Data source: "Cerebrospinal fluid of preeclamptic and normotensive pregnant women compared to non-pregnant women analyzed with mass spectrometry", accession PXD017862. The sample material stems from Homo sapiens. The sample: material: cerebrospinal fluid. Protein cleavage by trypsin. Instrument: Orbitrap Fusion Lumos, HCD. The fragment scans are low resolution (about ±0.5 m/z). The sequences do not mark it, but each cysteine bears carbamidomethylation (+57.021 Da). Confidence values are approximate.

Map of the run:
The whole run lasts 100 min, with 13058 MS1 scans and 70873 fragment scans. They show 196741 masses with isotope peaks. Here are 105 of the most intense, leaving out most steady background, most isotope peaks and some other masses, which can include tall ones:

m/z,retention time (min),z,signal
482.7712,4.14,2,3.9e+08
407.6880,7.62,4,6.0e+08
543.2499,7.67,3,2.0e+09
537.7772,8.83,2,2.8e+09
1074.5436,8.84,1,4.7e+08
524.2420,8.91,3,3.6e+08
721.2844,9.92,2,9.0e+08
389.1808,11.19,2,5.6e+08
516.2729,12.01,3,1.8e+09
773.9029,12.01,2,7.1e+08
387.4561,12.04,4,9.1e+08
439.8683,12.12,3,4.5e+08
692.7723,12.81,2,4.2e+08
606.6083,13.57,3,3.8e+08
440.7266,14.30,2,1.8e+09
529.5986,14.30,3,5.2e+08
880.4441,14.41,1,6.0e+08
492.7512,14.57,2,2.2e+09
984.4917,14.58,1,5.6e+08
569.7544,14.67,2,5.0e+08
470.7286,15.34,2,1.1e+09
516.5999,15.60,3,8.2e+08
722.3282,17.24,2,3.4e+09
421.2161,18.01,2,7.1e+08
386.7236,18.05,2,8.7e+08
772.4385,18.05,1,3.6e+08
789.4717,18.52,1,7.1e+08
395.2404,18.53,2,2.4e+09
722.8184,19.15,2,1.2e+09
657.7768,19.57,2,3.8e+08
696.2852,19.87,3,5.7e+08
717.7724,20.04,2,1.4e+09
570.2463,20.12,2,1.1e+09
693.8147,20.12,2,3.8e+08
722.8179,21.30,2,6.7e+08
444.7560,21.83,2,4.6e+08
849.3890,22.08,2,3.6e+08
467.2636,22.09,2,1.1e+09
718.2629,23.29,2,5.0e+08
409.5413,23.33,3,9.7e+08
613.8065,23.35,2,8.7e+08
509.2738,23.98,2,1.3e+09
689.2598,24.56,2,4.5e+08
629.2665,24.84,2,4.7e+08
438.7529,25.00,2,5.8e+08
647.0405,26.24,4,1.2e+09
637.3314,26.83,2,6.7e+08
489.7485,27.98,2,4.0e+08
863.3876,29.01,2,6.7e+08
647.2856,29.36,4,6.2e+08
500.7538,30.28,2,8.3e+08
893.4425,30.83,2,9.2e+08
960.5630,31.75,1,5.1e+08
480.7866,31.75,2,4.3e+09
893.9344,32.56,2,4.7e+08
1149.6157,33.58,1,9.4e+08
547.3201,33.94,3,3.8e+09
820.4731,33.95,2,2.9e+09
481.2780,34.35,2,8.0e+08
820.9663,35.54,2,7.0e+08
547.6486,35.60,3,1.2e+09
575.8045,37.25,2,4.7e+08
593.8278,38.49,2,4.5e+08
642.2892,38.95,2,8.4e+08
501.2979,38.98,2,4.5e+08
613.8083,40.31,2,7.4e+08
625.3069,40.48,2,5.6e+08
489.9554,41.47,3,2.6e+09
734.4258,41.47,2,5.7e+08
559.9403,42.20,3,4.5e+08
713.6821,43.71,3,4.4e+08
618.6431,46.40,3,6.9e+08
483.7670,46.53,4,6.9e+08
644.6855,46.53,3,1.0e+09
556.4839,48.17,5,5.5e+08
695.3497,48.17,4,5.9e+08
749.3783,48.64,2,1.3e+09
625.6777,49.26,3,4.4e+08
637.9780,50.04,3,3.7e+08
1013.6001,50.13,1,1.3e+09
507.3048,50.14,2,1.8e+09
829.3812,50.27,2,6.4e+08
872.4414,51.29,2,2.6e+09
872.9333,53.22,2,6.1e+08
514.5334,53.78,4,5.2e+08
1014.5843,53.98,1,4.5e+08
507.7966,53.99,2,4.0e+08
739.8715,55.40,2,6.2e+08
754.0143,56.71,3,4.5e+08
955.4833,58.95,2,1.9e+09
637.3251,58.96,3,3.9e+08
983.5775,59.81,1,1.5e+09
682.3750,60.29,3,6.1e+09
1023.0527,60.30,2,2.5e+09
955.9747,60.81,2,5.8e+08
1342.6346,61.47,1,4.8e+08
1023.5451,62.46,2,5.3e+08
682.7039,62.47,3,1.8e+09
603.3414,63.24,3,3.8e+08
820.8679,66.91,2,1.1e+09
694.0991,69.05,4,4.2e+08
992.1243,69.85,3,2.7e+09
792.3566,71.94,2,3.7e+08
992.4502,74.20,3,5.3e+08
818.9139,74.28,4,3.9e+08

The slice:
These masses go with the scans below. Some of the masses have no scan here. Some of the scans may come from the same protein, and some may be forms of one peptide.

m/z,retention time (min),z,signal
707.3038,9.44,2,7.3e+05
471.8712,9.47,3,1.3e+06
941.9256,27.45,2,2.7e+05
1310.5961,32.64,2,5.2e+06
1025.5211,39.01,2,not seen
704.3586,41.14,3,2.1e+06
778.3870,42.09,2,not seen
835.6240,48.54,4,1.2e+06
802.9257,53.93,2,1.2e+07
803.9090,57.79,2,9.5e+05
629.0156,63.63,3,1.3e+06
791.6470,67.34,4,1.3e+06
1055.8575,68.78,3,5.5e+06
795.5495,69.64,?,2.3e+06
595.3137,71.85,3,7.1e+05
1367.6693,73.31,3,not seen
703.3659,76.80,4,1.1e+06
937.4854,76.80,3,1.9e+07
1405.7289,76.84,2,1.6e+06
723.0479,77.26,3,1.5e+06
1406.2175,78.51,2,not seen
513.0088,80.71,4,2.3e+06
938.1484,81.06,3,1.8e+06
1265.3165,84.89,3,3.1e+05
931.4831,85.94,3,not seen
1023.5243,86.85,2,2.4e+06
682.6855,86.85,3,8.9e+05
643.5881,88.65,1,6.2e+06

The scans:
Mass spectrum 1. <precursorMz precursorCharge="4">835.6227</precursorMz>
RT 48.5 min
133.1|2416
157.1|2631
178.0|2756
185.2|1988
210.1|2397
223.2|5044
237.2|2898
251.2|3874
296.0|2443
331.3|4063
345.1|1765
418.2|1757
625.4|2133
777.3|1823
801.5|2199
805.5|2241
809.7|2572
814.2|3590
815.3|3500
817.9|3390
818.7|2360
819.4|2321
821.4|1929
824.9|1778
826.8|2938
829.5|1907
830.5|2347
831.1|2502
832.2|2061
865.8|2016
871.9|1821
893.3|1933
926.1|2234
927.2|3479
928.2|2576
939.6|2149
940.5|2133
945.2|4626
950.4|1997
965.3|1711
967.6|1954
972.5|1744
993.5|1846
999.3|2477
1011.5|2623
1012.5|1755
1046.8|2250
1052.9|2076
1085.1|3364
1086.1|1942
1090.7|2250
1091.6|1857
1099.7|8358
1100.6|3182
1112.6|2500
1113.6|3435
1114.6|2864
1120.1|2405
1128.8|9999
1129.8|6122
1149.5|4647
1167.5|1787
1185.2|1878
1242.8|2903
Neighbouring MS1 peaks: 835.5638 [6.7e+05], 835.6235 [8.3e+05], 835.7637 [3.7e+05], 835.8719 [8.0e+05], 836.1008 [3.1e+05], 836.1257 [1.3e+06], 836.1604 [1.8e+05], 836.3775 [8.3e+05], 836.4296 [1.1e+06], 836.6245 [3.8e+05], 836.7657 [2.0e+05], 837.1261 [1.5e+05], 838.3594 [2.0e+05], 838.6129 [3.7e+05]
Interpretation: SPCYGYQ[Deamidated]WVSEEHEEAHHTAYLVFSPSK - 45% / SPCYGYQWVSEEHEEAHHTAYLVFSPSK isolated at M+1 - 10%
Deamidation and a 13C precursor both add about 1 Da.
Protein: Alpha-2-macroglobulin (A2M, P01023), if the peptide is right
Identified fragments, taking the likeliest candidate: y3+ +PSK 331.3 | y4+ +S 418.2 | y7+ +LVF 777.3 | y9+ +AY 1011.5 | y10+ +T 1112.6 | y11++ +H 625.4 | y16++ 927.2 | y19++ +SEE 1099.7 | y20++ +V 1149.5 | y24+++ 945.2 | y25+++ +Y 999.3 | y27+++ +PC 1085.1 | b2+ +SP 185.2 | b3+ +C 345.1 | a2+ 157.1 | y23+++ or b23+++ 926.1 | precursor-H2O++++ 831.1 | y9+ isotope 1012.5

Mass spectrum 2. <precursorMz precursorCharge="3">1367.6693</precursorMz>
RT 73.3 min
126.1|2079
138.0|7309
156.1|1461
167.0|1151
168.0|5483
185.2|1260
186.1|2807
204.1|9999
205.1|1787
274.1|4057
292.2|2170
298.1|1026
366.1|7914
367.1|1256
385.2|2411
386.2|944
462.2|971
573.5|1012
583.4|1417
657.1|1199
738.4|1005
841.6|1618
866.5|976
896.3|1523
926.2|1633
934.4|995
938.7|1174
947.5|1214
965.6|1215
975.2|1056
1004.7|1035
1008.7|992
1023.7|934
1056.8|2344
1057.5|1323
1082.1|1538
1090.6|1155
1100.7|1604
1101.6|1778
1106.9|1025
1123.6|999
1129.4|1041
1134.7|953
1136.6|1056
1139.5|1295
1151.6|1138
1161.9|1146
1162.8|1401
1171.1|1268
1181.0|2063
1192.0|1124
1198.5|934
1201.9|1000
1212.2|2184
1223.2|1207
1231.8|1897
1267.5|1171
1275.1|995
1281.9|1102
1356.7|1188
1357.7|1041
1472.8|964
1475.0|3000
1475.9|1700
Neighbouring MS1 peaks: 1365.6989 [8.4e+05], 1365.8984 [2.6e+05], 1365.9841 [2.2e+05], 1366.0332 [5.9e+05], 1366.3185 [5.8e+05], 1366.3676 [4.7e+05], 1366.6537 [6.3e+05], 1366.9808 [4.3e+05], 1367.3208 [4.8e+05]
Interpretation: no reliable match

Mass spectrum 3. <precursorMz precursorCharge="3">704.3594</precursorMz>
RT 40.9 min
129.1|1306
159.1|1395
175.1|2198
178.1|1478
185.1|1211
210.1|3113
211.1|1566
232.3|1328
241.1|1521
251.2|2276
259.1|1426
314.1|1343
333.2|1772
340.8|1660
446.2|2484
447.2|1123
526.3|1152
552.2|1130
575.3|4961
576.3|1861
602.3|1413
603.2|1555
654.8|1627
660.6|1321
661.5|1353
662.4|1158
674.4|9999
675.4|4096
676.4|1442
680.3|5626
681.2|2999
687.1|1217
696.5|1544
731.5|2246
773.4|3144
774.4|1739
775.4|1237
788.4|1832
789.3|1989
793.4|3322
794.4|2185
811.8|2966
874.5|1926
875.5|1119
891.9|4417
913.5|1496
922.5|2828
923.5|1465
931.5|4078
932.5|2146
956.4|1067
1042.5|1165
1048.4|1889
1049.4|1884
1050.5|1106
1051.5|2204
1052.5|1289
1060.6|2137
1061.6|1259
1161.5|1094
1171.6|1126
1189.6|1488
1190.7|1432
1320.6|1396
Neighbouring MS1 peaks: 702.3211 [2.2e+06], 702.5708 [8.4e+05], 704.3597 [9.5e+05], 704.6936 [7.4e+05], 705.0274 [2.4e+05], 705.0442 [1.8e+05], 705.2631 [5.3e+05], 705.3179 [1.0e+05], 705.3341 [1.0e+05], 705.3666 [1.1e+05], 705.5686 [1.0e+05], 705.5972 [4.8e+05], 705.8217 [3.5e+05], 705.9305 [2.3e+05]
Interpretation: LHTEAQIQ[Deamidated]EEGTVVELTGR - 90%
Protein: Alpha-2-macroglobulin (A2M, P01023)
Identified fragments: y1+ +R 175.1 | y3+ +TG 333.2 | y4+ +L 446.2 | y5+ +E 575.3 | y6+ +V 674.4 | y7+ +V 773.4 | y8+ +T 874.5 | y9+ +G 931.5 | y10+ +E 1060.6 | y11+ +E 1189.6 | b2+ +LH 251.2 | b4++ +TE 241.1 | b5+ +A 552.2 | b6+ +Q 680.3 | b6++ 340.8 | b7+ +I 793.4 | b8+ +Q[Deamidated] 922.5 | b9+ +E 1051.5 | b9++ 526.3 | y9-H2O+ 913.5 | y11-H2O+ 1171.6 | b12-H2O+ 1320.6 | y2+ or b4-H2O++ 232.3 | y5+ isotope 576.3 | y6+ isotope 675.4 | b6+ isotope 681.2 | y7+ isotope 774.4 | b7+ isotope 794.4 | y8+ isotope 875.5 | b8+ isotope 923.5 | y9+ isotope 932.5 | b9+ isotope 1052.5 | y10+ isotope 1061.6

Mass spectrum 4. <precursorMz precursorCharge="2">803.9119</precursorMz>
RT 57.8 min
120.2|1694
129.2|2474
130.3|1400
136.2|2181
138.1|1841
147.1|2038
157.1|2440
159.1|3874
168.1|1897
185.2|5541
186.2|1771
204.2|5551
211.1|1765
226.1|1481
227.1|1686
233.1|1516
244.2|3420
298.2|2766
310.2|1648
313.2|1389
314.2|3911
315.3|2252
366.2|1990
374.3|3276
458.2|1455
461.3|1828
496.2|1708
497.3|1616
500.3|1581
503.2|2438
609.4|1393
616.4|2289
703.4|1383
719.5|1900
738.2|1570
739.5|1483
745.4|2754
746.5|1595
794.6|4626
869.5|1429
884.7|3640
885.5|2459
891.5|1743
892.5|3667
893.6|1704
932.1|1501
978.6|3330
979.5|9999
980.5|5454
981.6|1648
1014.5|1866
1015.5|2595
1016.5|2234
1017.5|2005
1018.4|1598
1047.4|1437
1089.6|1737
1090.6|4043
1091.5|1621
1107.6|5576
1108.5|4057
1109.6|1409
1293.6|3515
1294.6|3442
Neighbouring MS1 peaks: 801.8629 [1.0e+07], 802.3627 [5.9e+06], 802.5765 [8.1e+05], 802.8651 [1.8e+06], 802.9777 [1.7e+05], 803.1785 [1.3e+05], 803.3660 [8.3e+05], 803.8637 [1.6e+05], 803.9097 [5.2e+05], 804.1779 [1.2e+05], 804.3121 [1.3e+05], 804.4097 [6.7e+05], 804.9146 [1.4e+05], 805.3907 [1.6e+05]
Interpretation: IAQ[Deamidated]WQSFQ[Deamidated]LEGGLK - 90%
Protein: Alpha-2-macroglobulin (A2M, P01023)
Identified fragments: y1+ +K 147.1 | y4+ +GGL 374.3 | y5+ +E 503.2 | y6+ +L 616.4 | y7+ +Q[Deamidated] 745.4 | y8+ +F 892.5 | y9+ +S 979.5 | y10+ +Q 1107.6 | y11+ +W 1293.6 | b2+ +IA 185.2 | b3+ +Q[Deamidated] 314.2 | b4+ +W 500.3 | y1-H2O+ 129.2 | y10-H2O+ 1089.6 | y10-NH3+ 1090.6 | a2+ 157.1 | precursor-H2O++ 794.6 | immonium F 120.2 | immonium W 159.1 | y7+ isotope 746.5 | y8+ isotope 893.6 | y9+ isotope 980.5 | y10-NH3+ isotope 1091.5 | y10+ isotope 1108.5 | y11+ isotope 1294.6

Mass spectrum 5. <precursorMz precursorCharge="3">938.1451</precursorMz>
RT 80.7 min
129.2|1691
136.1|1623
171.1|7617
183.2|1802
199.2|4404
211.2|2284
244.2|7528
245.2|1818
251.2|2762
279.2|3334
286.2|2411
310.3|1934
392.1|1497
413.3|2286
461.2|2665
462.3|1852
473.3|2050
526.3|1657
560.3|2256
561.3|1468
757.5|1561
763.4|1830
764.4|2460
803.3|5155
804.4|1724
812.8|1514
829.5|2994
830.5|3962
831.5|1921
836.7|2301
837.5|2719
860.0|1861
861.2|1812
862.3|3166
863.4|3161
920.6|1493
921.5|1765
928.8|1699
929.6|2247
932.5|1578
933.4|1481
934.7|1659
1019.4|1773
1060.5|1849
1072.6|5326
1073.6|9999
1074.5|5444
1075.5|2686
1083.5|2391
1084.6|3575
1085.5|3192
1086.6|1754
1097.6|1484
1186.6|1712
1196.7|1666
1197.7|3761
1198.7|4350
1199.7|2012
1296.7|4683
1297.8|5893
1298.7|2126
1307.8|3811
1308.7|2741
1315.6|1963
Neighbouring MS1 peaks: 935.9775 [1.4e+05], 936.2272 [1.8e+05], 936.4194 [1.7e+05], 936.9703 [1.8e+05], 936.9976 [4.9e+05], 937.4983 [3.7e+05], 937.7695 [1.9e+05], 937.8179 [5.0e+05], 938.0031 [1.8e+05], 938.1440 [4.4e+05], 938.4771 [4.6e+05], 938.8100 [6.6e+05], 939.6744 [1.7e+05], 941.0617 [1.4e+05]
Interpretation: VVSMDEN[Deamidated]FHPLNELIPLVYIQ[Deamidated]DPK - 45% / VVSMDENFHPLN[Deamidated]ELIPLVYIQ[Deamidated]DPK - 25% / VVSMDEN[Deamidated]FHPLN[Deamidated]ELIPLVYIQDPK - 5% / VVSMDEN[Deamidated]FHPLNELIPLVYIQDPK isolated at M+1 - 5%
Protein: Alpha-2-macroglobulin (A2M, P01023), if the peptide is right
Identified fragments, taking the likeliest candidate: y2+ +PK 244.2 | y6+ 764.4 | y9+ +PLV 1073.6 | y10+ +I 1186.6 | y17++ 1019.4 | y20++ +DEN[Deamidated] 1198.7 | y22++ +SM 1307.8 | b2+ +VV 199.2 | b3+ +S 286.2 | b9+ 1060.5 | b13++ 757.5 | y1-H2O+ 129.2 | b19-H2O++ 1097.6 | a2+ 171.1 | precursor-H2O+++ 932.5 | immonium Y 136.1 | y9+ isotope 1074.5

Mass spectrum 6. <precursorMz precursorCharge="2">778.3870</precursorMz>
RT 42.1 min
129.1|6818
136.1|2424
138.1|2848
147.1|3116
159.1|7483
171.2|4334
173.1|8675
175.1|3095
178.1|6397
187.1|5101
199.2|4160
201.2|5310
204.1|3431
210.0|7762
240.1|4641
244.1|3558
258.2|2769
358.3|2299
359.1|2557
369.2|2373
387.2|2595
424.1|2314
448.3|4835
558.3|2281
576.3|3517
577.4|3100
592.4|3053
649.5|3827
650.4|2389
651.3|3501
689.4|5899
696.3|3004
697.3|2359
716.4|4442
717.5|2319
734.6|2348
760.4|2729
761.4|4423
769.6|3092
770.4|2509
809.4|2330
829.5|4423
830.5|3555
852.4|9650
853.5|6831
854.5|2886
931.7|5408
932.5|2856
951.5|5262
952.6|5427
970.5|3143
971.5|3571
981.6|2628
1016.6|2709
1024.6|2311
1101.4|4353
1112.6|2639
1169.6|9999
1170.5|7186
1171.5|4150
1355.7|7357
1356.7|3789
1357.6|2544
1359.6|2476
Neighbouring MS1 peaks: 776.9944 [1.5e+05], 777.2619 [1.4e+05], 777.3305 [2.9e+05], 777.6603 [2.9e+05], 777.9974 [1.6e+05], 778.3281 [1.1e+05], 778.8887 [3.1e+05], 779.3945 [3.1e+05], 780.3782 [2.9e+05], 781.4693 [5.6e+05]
Interpretation: none found

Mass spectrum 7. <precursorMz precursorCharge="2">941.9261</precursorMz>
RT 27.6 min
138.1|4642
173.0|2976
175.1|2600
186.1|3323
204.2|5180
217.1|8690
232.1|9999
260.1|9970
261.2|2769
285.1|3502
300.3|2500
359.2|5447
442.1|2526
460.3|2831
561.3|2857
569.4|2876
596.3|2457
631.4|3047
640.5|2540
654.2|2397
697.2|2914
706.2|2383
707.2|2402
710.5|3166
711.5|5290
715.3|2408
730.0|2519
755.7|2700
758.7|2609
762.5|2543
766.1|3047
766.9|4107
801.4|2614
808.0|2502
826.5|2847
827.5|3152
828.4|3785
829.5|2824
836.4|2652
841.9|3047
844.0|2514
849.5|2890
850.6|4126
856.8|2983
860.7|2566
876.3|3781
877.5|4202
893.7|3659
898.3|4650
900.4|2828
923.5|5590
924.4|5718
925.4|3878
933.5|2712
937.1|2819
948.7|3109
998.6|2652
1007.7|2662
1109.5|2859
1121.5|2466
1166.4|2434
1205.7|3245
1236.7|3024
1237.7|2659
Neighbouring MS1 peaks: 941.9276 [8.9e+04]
Interpretation: unknown

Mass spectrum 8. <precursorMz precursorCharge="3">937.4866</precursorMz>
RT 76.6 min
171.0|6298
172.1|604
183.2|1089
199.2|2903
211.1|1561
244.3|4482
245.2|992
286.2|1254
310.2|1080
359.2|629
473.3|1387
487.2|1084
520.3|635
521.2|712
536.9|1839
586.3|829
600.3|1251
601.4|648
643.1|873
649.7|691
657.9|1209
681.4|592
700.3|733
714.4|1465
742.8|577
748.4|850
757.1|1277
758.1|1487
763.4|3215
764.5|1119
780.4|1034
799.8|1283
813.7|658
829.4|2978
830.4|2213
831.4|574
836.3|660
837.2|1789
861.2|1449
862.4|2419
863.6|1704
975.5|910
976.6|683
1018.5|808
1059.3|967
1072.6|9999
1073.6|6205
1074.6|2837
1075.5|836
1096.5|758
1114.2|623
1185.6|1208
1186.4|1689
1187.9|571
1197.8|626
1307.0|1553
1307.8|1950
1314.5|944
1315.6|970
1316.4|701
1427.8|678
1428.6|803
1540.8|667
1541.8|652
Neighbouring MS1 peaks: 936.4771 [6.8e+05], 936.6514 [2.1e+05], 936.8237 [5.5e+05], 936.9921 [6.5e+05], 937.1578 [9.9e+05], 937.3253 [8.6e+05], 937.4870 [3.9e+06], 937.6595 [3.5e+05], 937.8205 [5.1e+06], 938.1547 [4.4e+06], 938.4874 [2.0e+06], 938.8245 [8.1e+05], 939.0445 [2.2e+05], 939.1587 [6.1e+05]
Interpretation: VVSMDENFHPLNELIPLVYIQDPK - 99%
Protein: Alpha-2-macroglobulin (A2M, P01023)
Identified fragments: y2+ +PK 244.3 | y3+ +D 359.2 | y4+ +Q 487.2 | y5+ +I 600.3 | y6+ +Y 763.4 | y7+ +V 862.4 | y8+ +L 975.5 | y9+ +P 1072.6 | y9++ 536.9 | y10+ +I 1185.6 | y12+ +EL 1427.8 | y12++ 714.4 | y17++ 1018.5 | y20++ +DEN 1197.8 | y22++ +SM 1307.0 | b2+ +VV 199.2 | b3+ +S 286.2 | b9+ 1059.3 | b13++ 757.1 | b14++ +L 813.7 | b15-H2O++ 861.2 | a2+ 171.0 | y5+ isotope 601.4 | y6+ isotope 764.5 | y7+ isotope 863.6 | y8+ isotope 976.6 | y9+ isotope 1073.6

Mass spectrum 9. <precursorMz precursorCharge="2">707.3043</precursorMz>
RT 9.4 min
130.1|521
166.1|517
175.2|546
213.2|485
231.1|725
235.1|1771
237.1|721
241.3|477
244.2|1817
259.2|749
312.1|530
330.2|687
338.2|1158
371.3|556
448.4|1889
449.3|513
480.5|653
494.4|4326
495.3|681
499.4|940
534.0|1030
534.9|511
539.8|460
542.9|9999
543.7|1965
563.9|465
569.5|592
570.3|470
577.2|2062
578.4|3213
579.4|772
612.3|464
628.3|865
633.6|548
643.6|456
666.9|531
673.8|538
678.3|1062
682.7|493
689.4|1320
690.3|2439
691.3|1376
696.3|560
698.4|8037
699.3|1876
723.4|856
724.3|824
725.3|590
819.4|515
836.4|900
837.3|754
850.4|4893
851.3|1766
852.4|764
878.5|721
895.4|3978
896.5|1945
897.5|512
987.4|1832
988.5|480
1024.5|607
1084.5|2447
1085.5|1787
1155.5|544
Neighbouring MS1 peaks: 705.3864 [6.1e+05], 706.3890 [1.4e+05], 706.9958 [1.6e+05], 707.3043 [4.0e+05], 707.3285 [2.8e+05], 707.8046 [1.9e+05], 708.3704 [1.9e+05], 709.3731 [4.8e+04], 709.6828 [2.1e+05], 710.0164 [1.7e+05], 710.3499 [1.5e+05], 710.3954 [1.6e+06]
Interpretation: EQ[Deamidated]APHCICANGR - 98%
Protein: Alpha-2-macroglobulin (A2M, P01023)
Identified fragments: y1+ +R 175.2 | y5+ 577.2 | y6+ +I 690.3 | y7+ +C 850.4 | y8+ +H 987.4 | y8++ 494.4 | y9+ +P 1084.5 | y9++ 542.9 | y10+ +A 1155.5 | y10++ 578.4 | b2+ +EQ[Deamidated] 259.2 | b3+ +A 330.2 | b6+ +PHC 724.3 | b7+ +I 837.3 | b8++ +C 499.4 | b3-H2O+ 312.1 | b7-H2O+ 819.4 | a2+ 231.1 | a6+ 696.3 | precursor-H2O++ 698.4 | y6+ isotope 691.3 | y7+ isotope 851.3 | y8+ isotope 988.5 | y9+ isotope 1085.5

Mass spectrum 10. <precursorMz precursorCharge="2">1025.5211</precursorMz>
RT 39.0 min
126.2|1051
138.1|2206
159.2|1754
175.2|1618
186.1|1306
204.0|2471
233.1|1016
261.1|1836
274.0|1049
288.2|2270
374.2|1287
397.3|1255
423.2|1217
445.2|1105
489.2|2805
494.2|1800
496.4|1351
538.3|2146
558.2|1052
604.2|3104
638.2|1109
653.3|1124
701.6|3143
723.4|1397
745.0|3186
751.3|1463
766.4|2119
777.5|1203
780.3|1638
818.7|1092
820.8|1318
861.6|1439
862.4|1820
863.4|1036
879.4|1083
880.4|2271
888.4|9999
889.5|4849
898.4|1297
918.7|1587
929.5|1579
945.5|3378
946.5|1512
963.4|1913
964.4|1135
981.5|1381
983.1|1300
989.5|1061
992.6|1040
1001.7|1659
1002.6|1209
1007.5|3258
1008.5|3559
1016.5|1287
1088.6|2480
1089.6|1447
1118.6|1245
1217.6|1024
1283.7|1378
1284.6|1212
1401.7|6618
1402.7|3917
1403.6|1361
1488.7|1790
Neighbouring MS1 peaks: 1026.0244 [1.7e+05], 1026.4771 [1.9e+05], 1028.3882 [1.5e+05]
Interpretation: VDLSFSPSQ[Deamidated]SLPASHAHLR - 70%
Protein: Alpha-2-macroglobulin (A2M, P01023), if the peptide is right
Identified fragments: y1+ +R 175.2 | y2+ +L 288.2 | y8+ 888.4 | y10+ +SL 1088.6 | y11+ +Q[Deamidated] 1217.6 | y13+ +PS 1401.7 | y13++ 701.6 | y14+ +S 1488.7 | y14++ 745.0 | y15++ +F 818.7 | y17++ +LS 918.7 | b4-H2O+ 397.3 | b9-NH3+ 945.5 | precursor-H2O++ 1016.5 | y8+ isotope 889.5 | b9-NH3+ isotope 946.5 | y10+ isotope 1089.6 | y13+ isotope 1402.7

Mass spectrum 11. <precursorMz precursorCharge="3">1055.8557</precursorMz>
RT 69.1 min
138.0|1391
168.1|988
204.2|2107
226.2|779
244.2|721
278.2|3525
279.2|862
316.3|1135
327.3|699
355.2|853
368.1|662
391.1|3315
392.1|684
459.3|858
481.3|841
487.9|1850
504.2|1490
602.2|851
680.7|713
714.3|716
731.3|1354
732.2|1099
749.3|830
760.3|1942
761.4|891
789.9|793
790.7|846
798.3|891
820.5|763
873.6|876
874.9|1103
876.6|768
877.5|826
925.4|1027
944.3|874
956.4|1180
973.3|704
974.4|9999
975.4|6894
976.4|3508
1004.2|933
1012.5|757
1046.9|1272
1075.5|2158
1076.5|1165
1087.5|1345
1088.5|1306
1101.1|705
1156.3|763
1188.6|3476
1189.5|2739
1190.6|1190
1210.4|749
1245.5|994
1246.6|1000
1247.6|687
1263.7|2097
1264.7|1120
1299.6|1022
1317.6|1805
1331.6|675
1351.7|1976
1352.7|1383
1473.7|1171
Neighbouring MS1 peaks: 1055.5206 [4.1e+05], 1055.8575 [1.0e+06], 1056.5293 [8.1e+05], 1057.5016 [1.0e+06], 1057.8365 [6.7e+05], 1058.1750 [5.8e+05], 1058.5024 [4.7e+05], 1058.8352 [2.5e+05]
Interpretation: YNILPEKEEFPFALGVQ[Deamidated]TLPQTCDEPK isolated at M+1 - 90%
Protein: Alpha-2-macroglobulin (A2M, P01023)
Identified fragments: y2+ +PK 244.2 | y6+ 749.3 | y7+ +Q 877.5 | y8+ +P 974.4 | y9+ +L 1087.5 | y10+ +T 1188.6 | y11+ +Q[Deamidated] 1317.6 | y13+ +GV 1473.7 | y23++ 1331.6 | b2+ +YN 278.2 | b3+ +I 391.1 | b4+ +L 504.2 | b10+ 1263.7 | b11++ +P 680.7 | b13++ +FA 789.9 | b15++ +LG 874.9 | y2-H2O+ 226.2 | y3-H2O+ 355.2 | y6-H2O+ 731.3 | y8-H2O+ 956.4 | y11-H2O+ 1299.6 | y15-H2O++ 820.5 | b10-H2O+ 1245.5 | b10-NH3+ 1246.6 | y8++ or y4+ 487.9 | b3+ isotope 392.1 | y8+ isotope 975.4 | y10+ isotope 1189.5 | b10-NH3+ isotope 1247.6 | b10+ isotope 1264.7

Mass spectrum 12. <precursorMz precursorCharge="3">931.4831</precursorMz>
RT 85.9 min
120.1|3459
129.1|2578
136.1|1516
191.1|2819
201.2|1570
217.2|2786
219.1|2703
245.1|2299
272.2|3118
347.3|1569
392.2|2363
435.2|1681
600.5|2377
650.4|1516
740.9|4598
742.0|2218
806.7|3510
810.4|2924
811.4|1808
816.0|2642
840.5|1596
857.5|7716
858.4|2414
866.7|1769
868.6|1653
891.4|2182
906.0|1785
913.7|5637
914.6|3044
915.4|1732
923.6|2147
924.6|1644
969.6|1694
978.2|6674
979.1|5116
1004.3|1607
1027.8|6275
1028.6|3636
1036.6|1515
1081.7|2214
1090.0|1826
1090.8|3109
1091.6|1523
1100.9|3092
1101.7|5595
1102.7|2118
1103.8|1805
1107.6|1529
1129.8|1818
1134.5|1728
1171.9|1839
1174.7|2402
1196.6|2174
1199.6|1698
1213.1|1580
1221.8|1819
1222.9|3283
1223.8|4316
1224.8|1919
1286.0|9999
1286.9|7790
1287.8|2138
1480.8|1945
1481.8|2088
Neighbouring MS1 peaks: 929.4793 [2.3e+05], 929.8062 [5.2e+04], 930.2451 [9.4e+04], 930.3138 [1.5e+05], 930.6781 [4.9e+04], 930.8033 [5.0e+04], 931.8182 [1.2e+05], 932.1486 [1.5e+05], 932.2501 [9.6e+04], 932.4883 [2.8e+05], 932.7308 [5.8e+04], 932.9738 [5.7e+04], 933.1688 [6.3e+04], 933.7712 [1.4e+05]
Interpretation: not identified

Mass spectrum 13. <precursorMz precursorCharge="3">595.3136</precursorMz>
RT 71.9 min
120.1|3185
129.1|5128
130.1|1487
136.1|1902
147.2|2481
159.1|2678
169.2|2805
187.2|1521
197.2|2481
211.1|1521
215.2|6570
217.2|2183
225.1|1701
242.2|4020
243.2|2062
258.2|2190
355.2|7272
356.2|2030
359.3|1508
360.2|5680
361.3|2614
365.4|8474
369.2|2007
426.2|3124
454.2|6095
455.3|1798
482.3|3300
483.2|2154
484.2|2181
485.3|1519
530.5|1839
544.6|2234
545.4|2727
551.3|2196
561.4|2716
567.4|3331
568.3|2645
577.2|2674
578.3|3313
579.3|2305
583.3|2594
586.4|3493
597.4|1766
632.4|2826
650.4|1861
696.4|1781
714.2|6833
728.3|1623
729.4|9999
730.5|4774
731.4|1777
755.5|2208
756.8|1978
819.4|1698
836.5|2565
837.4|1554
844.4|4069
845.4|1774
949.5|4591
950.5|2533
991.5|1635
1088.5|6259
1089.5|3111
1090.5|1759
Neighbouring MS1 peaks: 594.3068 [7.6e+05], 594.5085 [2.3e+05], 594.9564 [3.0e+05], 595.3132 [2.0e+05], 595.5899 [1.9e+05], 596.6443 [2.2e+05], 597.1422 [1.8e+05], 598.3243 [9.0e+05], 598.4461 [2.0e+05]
Interpretation: EIPAWVPFDPAAQ[Deamidated]ITK - 95%
Protein: Zinc-alpha-2-glycoprotein (AZGP1, P25311)
Identified fragments: y1+ +K 147.2 | y5+ 561.4 | y6+ +A 632.4 | y7+ +P 729.4 | y7++ 365.4 | y8+ +D 844.4 | y9+ +F 991.5 | y10+ +P 1088.5 | b5+ 597.4 | b6+ +V 696.4 | y1-H2O+ 129.1 | b2-H2O+ 225.1 | a2+ 215.2 | immonium F 120.1 | immonium W 159.1 | y7+ isotope 730.5 | y8+ isotope 845.4 | y10+ isotope 1089.5

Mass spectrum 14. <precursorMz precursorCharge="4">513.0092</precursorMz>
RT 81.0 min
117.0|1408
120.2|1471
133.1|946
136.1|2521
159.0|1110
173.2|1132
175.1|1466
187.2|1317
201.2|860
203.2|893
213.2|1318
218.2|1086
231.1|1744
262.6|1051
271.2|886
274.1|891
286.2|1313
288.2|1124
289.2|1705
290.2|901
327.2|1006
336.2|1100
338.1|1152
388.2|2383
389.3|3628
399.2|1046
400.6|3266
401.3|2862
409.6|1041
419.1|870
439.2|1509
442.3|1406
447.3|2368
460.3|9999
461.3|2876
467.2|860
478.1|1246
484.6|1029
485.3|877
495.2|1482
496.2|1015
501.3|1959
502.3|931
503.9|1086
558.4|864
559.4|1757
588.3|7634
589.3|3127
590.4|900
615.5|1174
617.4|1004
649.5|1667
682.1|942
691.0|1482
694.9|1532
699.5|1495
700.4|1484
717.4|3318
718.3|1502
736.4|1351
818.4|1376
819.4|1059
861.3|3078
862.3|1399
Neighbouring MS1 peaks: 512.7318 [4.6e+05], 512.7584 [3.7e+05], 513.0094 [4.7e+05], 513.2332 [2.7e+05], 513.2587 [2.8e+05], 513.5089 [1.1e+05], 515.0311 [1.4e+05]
Interpretation: not identified

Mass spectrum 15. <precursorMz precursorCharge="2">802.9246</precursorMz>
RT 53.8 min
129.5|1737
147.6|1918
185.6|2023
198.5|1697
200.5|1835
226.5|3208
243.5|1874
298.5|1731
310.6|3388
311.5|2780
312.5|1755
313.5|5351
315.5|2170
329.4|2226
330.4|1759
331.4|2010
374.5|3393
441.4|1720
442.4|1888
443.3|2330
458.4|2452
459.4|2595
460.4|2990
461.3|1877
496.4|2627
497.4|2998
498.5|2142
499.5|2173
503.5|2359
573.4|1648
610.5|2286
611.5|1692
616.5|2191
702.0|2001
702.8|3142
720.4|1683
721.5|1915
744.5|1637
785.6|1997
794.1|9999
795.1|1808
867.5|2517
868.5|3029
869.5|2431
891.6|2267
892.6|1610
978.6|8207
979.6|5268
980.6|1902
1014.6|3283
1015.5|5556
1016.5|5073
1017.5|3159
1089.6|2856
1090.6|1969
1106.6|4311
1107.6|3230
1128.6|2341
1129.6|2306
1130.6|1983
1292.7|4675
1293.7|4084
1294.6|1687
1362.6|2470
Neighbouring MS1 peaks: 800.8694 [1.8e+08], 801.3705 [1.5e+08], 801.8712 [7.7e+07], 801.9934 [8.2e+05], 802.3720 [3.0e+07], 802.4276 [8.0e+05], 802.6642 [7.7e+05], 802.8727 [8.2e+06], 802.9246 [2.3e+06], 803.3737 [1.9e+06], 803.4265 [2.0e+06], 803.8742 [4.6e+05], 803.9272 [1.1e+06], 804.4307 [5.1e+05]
Against scan 4, the neutral mass is about 1.97 Da lighter. Recurring here: that scan's y4+, y5+ and y6+.
Interpretation: IAQWQSFQLEGGLK - 99%
Protein: Alpha-2-macroglobulin (A2M, P01023)
Identified fragments: y4+ 374.5 | y5+ +E 503.5 | y6+ +L 616.5 | y7+ +Q 744.5 | y8+ +F 891.6 | y9+ +S 978.6 | y10+ +Q 1106.6 | y11+ +W 1292.7 | y10-NH3+ 1089.6 | b5-NH3+ 610.5 | precursor-H2O++ 794.1 | y8+ isotope 892.6 | y9+ isotope 979.6 | y10-NH3+ isotope 1090.6 | y10+ isotope 1107.6 | y11+ isotope 1293.7

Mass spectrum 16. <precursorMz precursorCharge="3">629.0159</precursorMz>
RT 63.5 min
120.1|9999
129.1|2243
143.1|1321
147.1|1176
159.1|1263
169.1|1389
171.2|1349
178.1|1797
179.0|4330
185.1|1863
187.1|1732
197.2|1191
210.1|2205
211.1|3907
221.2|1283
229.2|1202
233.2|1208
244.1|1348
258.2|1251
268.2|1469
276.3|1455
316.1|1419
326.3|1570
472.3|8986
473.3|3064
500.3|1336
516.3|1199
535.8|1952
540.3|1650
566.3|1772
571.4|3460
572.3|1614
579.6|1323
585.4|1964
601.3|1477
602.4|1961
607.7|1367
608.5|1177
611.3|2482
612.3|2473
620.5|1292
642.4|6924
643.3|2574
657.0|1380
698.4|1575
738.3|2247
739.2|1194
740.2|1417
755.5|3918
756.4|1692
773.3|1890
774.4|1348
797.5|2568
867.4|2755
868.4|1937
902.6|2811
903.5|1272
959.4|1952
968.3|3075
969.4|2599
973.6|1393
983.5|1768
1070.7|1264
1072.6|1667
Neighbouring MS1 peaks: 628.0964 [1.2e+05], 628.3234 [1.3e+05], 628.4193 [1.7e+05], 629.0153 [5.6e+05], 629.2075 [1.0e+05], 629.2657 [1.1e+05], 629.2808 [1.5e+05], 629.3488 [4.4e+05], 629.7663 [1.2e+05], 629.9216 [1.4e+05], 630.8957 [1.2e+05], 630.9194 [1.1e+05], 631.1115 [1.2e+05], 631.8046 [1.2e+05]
Interpretation: VSVQ[Deamidated]LEASPAFLAVPVEK - 90%
Protein: Alpha-2-macroglobulin (A2M, P01023)
Identified fragments: y1+ +K 147.1 | y2+ +E 276.3 | y4+ +PV 472.3 | y5+ +V 571.4 | y6+ +A 642.4 | y7+ +L 755.5 | y8+ +F 902.6 | y9+ +A 973.6 | y10+ +P 1070.7 | y10++ 535.8 | y11++ +S 579.6 | b2+ +VS 187.1 | b10+ 983.5 | y1-H2O+ 129.1 | b2-H2O+ 169.1 | b8-H2O+ 797.5 | b14-H2O++ 698.4 | a2+ 159.1 | a5+ 500.3 | a3+ or y2-H2O+ 258.2 | immonium F 120.1 | y4+ isotope 473.3 | y5+ isotope 572.3 | y6+ isotope 643.3 | y7+ isotope 756.4 | y8+ isotope 903.5

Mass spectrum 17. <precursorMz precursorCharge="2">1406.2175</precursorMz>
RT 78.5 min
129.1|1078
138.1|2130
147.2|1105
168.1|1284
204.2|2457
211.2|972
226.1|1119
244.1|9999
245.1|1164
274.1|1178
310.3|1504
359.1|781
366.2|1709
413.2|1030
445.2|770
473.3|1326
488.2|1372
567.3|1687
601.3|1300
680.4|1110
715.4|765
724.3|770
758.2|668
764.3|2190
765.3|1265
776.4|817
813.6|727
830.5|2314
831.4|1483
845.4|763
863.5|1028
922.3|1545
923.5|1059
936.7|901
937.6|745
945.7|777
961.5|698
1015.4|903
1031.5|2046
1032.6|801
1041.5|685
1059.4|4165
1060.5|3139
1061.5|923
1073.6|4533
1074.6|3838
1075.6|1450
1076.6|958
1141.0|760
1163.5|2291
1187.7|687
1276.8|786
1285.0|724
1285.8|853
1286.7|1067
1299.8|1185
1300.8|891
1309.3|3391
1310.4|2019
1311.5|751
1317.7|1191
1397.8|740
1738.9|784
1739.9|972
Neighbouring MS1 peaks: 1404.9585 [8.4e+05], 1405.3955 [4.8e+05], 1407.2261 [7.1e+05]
Compared with scan 8, the neutral mass is about 0.98 Da heavier. The peaks in common include scan 8's b9+, b14++, y2+ and y3+.
Interpretation: VVSMDENFHPLNELIPLVYIQ[Deamidated]DPK - 99%
Protein: Alpha-2-macroglobulin (A2M, P01023)
Identified fragments: y1+ +K 147.2 | y2+ +P 244.1 | y3+ +D 359.1 | y4+ +Q[Deamidated] 488.2 | y5+ +I 601.3 | y6+ +Y 764.3 | y7+ +V 863.5 | y9+ +PL 1073.6 | y11+ +LI 1299.8 | y12++ +E 715.4 | y16++ 945.7 | b8+ 922.3 | b9+ +H 1059.4 | b14++ 813.6 | b15+ +I 1738.9 | y1-H2O+ 129.1 | y2-H2O+ 226.1 | y7-H2O+ 845.4 | y16-H2O++ 936.7 | b7-NH3+ 758.2 | b9-H2O+ 1041.5 | a9+ 1031.5 | y6+ isotope 765.3 | b9+ isotope 1060.5 | y9+ isotope 1074.6 | y11+ isotope 1300.8 | b15+ isotope 1739.9

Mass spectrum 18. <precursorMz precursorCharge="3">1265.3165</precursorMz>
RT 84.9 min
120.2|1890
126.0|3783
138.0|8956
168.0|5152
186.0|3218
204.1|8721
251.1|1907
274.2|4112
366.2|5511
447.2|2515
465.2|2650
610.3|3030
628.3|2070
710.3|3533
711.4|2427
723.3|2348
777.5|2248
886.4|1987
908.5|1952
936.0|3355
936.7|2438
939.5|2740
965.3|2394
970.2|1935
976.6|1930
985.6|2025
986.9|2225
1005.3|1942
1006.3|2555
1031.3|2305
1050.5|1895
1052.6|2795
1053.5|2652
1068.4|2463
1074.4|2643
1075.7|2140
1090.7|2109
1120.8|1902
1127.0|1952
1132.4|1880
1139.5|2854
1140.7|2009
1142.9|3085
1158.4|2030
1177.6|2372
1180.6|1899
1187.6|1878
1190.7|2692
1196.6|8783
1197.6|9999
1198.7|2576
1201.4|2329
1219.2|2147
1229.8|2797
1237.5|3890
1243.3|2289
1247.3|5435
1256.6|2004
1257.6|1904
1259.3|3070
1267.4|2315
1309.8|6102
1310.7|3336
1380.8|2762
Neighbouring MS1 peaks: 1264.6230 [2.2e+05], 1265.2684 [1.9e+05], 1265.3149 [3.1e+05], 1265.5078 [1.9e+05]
Interpretation: YSLTYIYTGLSKHVEDVPAFQALGSLNDLQFFR isolated at M+1 - 90%
Protein: Zinc-alpha-2-glycoprotein (AZGP1, P25311)
Identified fragments: y5+ 710.3 | y7+ +ND 939.5 | y8+ +L 1052.6 | y9+ +S 1139.5 | y10+ +G 1196.6 | y12+ +AL 1380.8 | b2+ +YS 251.1 | b2++ 126.0 | b4+ +LT 465.2 | b5+ +Y 628.3 | b16++ 936.0 | b17++ +V 985.6 | b20++ +PAF 1142.9 | b4-H2O+ 447.2 | b5-H2O+ 610.3 | b6-H2O+ 723.3 | b7-H2O+ 886.4 | b17-H2O++ 976.6 | y11+ or y23++ 1309.8 | precursor-H2O+++ 1259.3 | immonium F 120.2 | y9+ isotope 1140.7

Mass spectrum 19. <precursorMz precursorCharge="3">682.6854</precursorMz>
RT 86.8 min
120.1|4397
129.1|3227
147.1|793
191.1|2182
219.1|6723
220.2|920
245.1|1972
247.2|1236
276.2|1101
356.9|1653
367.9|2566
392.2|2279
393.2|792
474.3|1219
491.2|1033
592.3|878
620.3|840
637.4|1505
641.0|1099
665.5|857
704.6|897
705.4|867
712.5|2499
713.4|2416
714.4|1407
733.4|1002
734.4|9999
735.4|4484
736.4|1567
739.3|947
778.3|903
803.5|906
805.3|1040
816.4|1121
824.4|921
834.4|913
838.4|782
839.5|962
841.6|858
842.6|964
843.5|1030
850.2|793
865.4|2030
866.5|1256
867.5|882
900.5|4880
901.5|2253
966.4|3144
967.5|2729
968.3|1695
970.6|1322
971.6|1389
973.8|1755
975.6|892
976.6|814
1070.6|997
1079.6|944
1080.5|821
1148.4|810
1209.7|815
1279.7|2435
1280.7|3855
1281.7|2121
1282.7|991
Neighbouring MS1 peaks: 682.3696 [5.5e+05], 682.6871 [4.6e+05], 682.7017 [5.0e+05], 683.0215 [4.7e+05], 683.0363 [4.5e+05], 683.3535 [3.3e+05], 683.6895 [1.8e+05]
Interpretation: AFQ[Deamidated]PFFVELTMPYSVIR - 95%
Protein: Alpha-2-macroglobulin (A2M, P01023) (or a close relative)
Identified fragments: y4+ 474.3 | y5+ +Y 637.4 | y6+ +P 734.4 | y6++ 367.9 | y7+ +M 865.4 | y8+ +T 966.4 | y9+ +L 1079.6 | y14++ 850.2 | b2+ +AF 219.1 | b5+ +Q[Deamidated]PF 592.3 | b6+ +F 739.3 | b7+ +V 838.4 | a2+ 191.1 | immonium F 120.1 | y6+ isotope 735.4 | y7+ isotope 866.5

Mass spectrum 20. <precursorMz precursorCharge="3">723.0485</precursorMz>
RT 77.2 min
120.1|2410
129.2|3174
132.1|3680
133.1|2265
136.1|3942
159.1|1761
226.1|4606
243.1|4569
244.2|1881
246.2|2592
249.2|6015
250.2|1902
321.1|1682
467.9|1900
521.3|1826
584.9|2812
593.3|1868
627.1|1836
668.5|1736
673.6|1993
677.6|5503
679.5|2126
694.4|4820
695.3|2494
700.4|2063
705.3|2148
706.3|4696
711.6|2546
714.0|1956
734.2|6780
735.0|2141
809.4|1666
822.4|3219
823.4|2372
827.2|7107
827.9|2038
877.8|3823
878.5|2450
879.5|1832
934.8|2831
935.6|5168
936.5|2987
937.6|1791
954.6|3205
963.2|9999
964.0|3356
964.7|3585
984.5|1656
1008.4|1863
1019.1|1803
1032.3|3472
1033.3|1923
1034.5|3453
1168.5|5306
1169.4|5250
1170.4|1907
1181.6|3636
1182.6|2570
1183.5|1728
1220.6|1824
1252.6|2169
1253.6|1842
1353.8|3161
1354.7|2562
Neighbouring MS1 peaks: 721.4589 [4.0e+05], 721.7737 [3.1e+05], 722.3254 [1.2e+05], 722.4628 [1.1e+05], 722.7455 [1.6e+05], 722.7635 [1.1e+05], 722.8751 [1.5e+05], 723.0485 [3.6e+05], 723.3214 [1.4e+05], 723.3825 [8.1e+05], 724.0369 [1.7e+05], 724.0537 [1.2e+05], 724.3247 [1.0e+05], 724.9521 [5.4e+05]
Interpretation: NQGNTWLTAFVLKTFAQ[Deamidated]AR - 95%
Protein: Alpha-2-macroglobulin (A2M, P01023) (or a close relative)
Identified fragments: y2+ +AR 246.2 | y5+ +FAQ[Deamidated] 593.3 | y6+ +T 694.4 | y7+ +K 822.4 | y8+ +L 935.6 | y9+ +V 1034.5 | y10+ +F 1181.6 | y11+ +A 1252.6 | y11++ 627.1 | y12+ +T 1353.8 | y12++ 677.6 | y13++ +L 734.2 | y14++ +W 827.2 | y15++ +T 877.8 | y16++ +N 934.8 | y17++ +G 963.2 | b2+ +NQ 243.1 | b12++ 673.6 | y12-H2O++ 668.5 | b2-NH3+ 226.1 | immonium F 120.1 | immonium W 159.1 | y6+ isotope 695.3 | y8+ isotope 936.5 | y10+ isotope 1182.6 | y11+ isotope 1253.6 | y12+ isotope 1354.7

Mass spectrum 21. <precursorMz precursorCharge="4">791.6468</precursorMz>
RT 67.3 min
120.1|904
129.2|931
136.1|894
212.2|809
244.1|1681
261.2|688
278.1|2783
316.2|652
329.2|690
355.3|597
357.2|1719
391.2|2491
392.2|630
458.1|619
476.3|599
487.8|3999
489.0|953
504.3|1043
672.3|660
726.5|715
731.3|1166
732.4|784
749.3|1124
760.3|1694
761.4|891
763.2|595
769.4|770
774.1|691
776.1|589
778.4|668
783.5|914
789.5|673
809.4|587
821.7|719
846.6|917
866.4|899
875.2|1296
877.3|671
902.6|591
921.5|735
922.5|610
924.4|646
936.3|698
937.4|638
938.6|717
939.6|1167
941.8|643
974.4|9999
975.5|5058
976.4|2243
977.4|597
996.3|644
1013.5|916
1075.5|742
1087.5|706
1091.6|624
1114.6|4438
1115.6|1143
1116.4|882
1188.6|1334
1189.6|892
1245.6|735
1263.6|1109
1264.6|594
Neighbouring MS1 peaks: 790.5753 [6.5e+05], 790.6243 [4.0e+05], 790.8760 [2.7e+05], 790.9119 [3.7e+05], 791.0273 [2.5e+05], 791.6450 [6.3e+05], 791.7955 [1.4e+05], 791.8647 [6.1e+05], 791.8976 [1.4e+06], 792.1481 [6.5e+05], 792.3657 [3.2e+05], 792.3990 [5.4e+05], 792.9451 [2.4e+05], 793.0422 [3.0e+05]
Interpretation: YNILPEKEEFPFALGVQTLPQTCDEPK - 99%
Protein: Alpha-2-macroglobulin (A2M, P01023)
Identified fragments: y2+ +PK 244.1 | y6+ 749.3 | y7+ +Q 877.3 | y8+ +P 974.4 | y8++ 487.8 | y9+ +L 1087.5 | y10+ +T 1188.6 | y16++ 902.6 | b2+ +YN 278.1 | b3+ +I 391.2 | b4+ +L 504.3 | b10+ 1263.6 | b14++ 846.6 | b15++ +G 875.2 | b16++ +V 924.4 | y1-H2O+ 129.2 | y3-H2O+ 355.3 | y6-H2O+ 731.3 | b2-NH3+ 261.2 | b10-H2O+ 1245.6 | a4+ 476.3 | b15-NH3++ or b15-H2O++ 866.4 | immonium F 120.1 | immonium Y 136.1 | b3+ isotope 392.2 | y8+ isotope 975.5 | y10+ isotope 1189.6 | b10+ isotope 1264.6

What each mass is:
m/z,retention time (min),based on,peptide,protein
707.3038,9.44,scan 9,EQ[Deamidated]APHCICANGR,A2M
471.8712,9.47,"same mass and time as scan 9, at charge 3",EQ[Deamidated]APHCICANGR,A2M
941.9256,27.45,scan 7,no label,-
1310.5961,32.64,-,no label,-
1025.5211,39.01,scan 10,VDLSFSPSQ[Deamidated]SLPASHAHLR (uncertain),"A2M, if the peptide is right"
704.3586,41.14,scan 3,LHTEAQIQ[Deamidated]EEGTVVELTGR,A2M
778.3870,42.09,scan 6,no label,-
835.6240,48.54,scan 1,SPCYGYQ[Deamidated]WVSEEHEEAHHTAYLVFSPSK (only a guess),"A2M, if the peptide is right"
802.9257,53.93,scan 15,IAQWQSFQLEGGLK,A2M
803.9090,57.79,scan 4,IAQ[Deamidated]WQSFQ[Deamidated]LEGGLK,A2M
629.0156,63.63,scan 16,VSVQ[Deamidated]LEASPAFLAVPVEK,A2M
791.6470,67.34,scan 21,YNILPEKEEFPFALGVQTLPQTCDEPK,A2M
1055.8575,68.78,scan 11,YNILPEKEEFPFALGVQ[Deamidated]TLPQTCDEPK isolated at M+1,A2M
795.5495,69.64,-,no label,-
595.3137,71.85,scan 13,EIPAWVPFDPAAQ[Deamidated]ITK,AZGP1
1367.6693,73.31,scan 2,no label,-
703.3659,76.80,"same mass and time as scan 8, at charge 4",VVSMDENFHPLNELIPLVYIQDPK,A2M
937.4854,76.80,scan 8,VVSMDENFHPLNELIPLVYIQDPK,A2M
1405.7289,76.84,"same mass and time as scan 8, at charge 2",VVSMDENFHPLNELIPLVYIQDPK,A2M
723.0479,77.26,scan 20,NQGNTWLTAFVLKTFAQ[Deamidated]AR,A2M (or a close relative)
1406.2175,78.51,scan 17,VVSMDENFHPLNELIPLVYIQ[Deamidated]DPK,A2M
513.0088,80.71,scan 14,no label,-
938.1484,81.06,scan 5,VVSMDEN[Deamidated]FHPLNELIPLVYIQ[Deamidated]DPK (only a guess),"A2M, if the peptide is right"
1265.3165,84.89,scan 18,YSLTYIYTGLSKHVEDVPAFQALGSLNDLQFFR isolated at M+1,AZGP1
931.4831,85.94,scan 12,no label,-
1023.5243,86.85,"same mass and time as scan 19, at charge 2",AFQ[Deamidated]PFFVELTMPYSVIR,A2M (or a close relative)
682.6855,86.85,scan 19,AFQ[Deamidated]PFFVELTMPYSVIR,A2M (or a close relative)
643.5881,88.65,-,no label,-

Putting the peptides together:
- Scans 3, 4, 8, 9, 11, 15, 16, 17, 19, 20 and 21: 8 peptides of Alpha-2-macroglobulin (A2M, P01023). These scans cover residues 148-171, 175-188, 320-338, 788-804, 824-853, 1035-1053 and 1330-1356 of its 1474 residues. 2 of the peptides could also come from a close relative. Scans 1, 5 and 10 may belong here too.
- Scans 13 and 18: 2 peptides of Zinc-alpha-2-glycoprotein (AZGP1, P25311). These scans cover residues 28-60 and 150-165 of its 298 residues.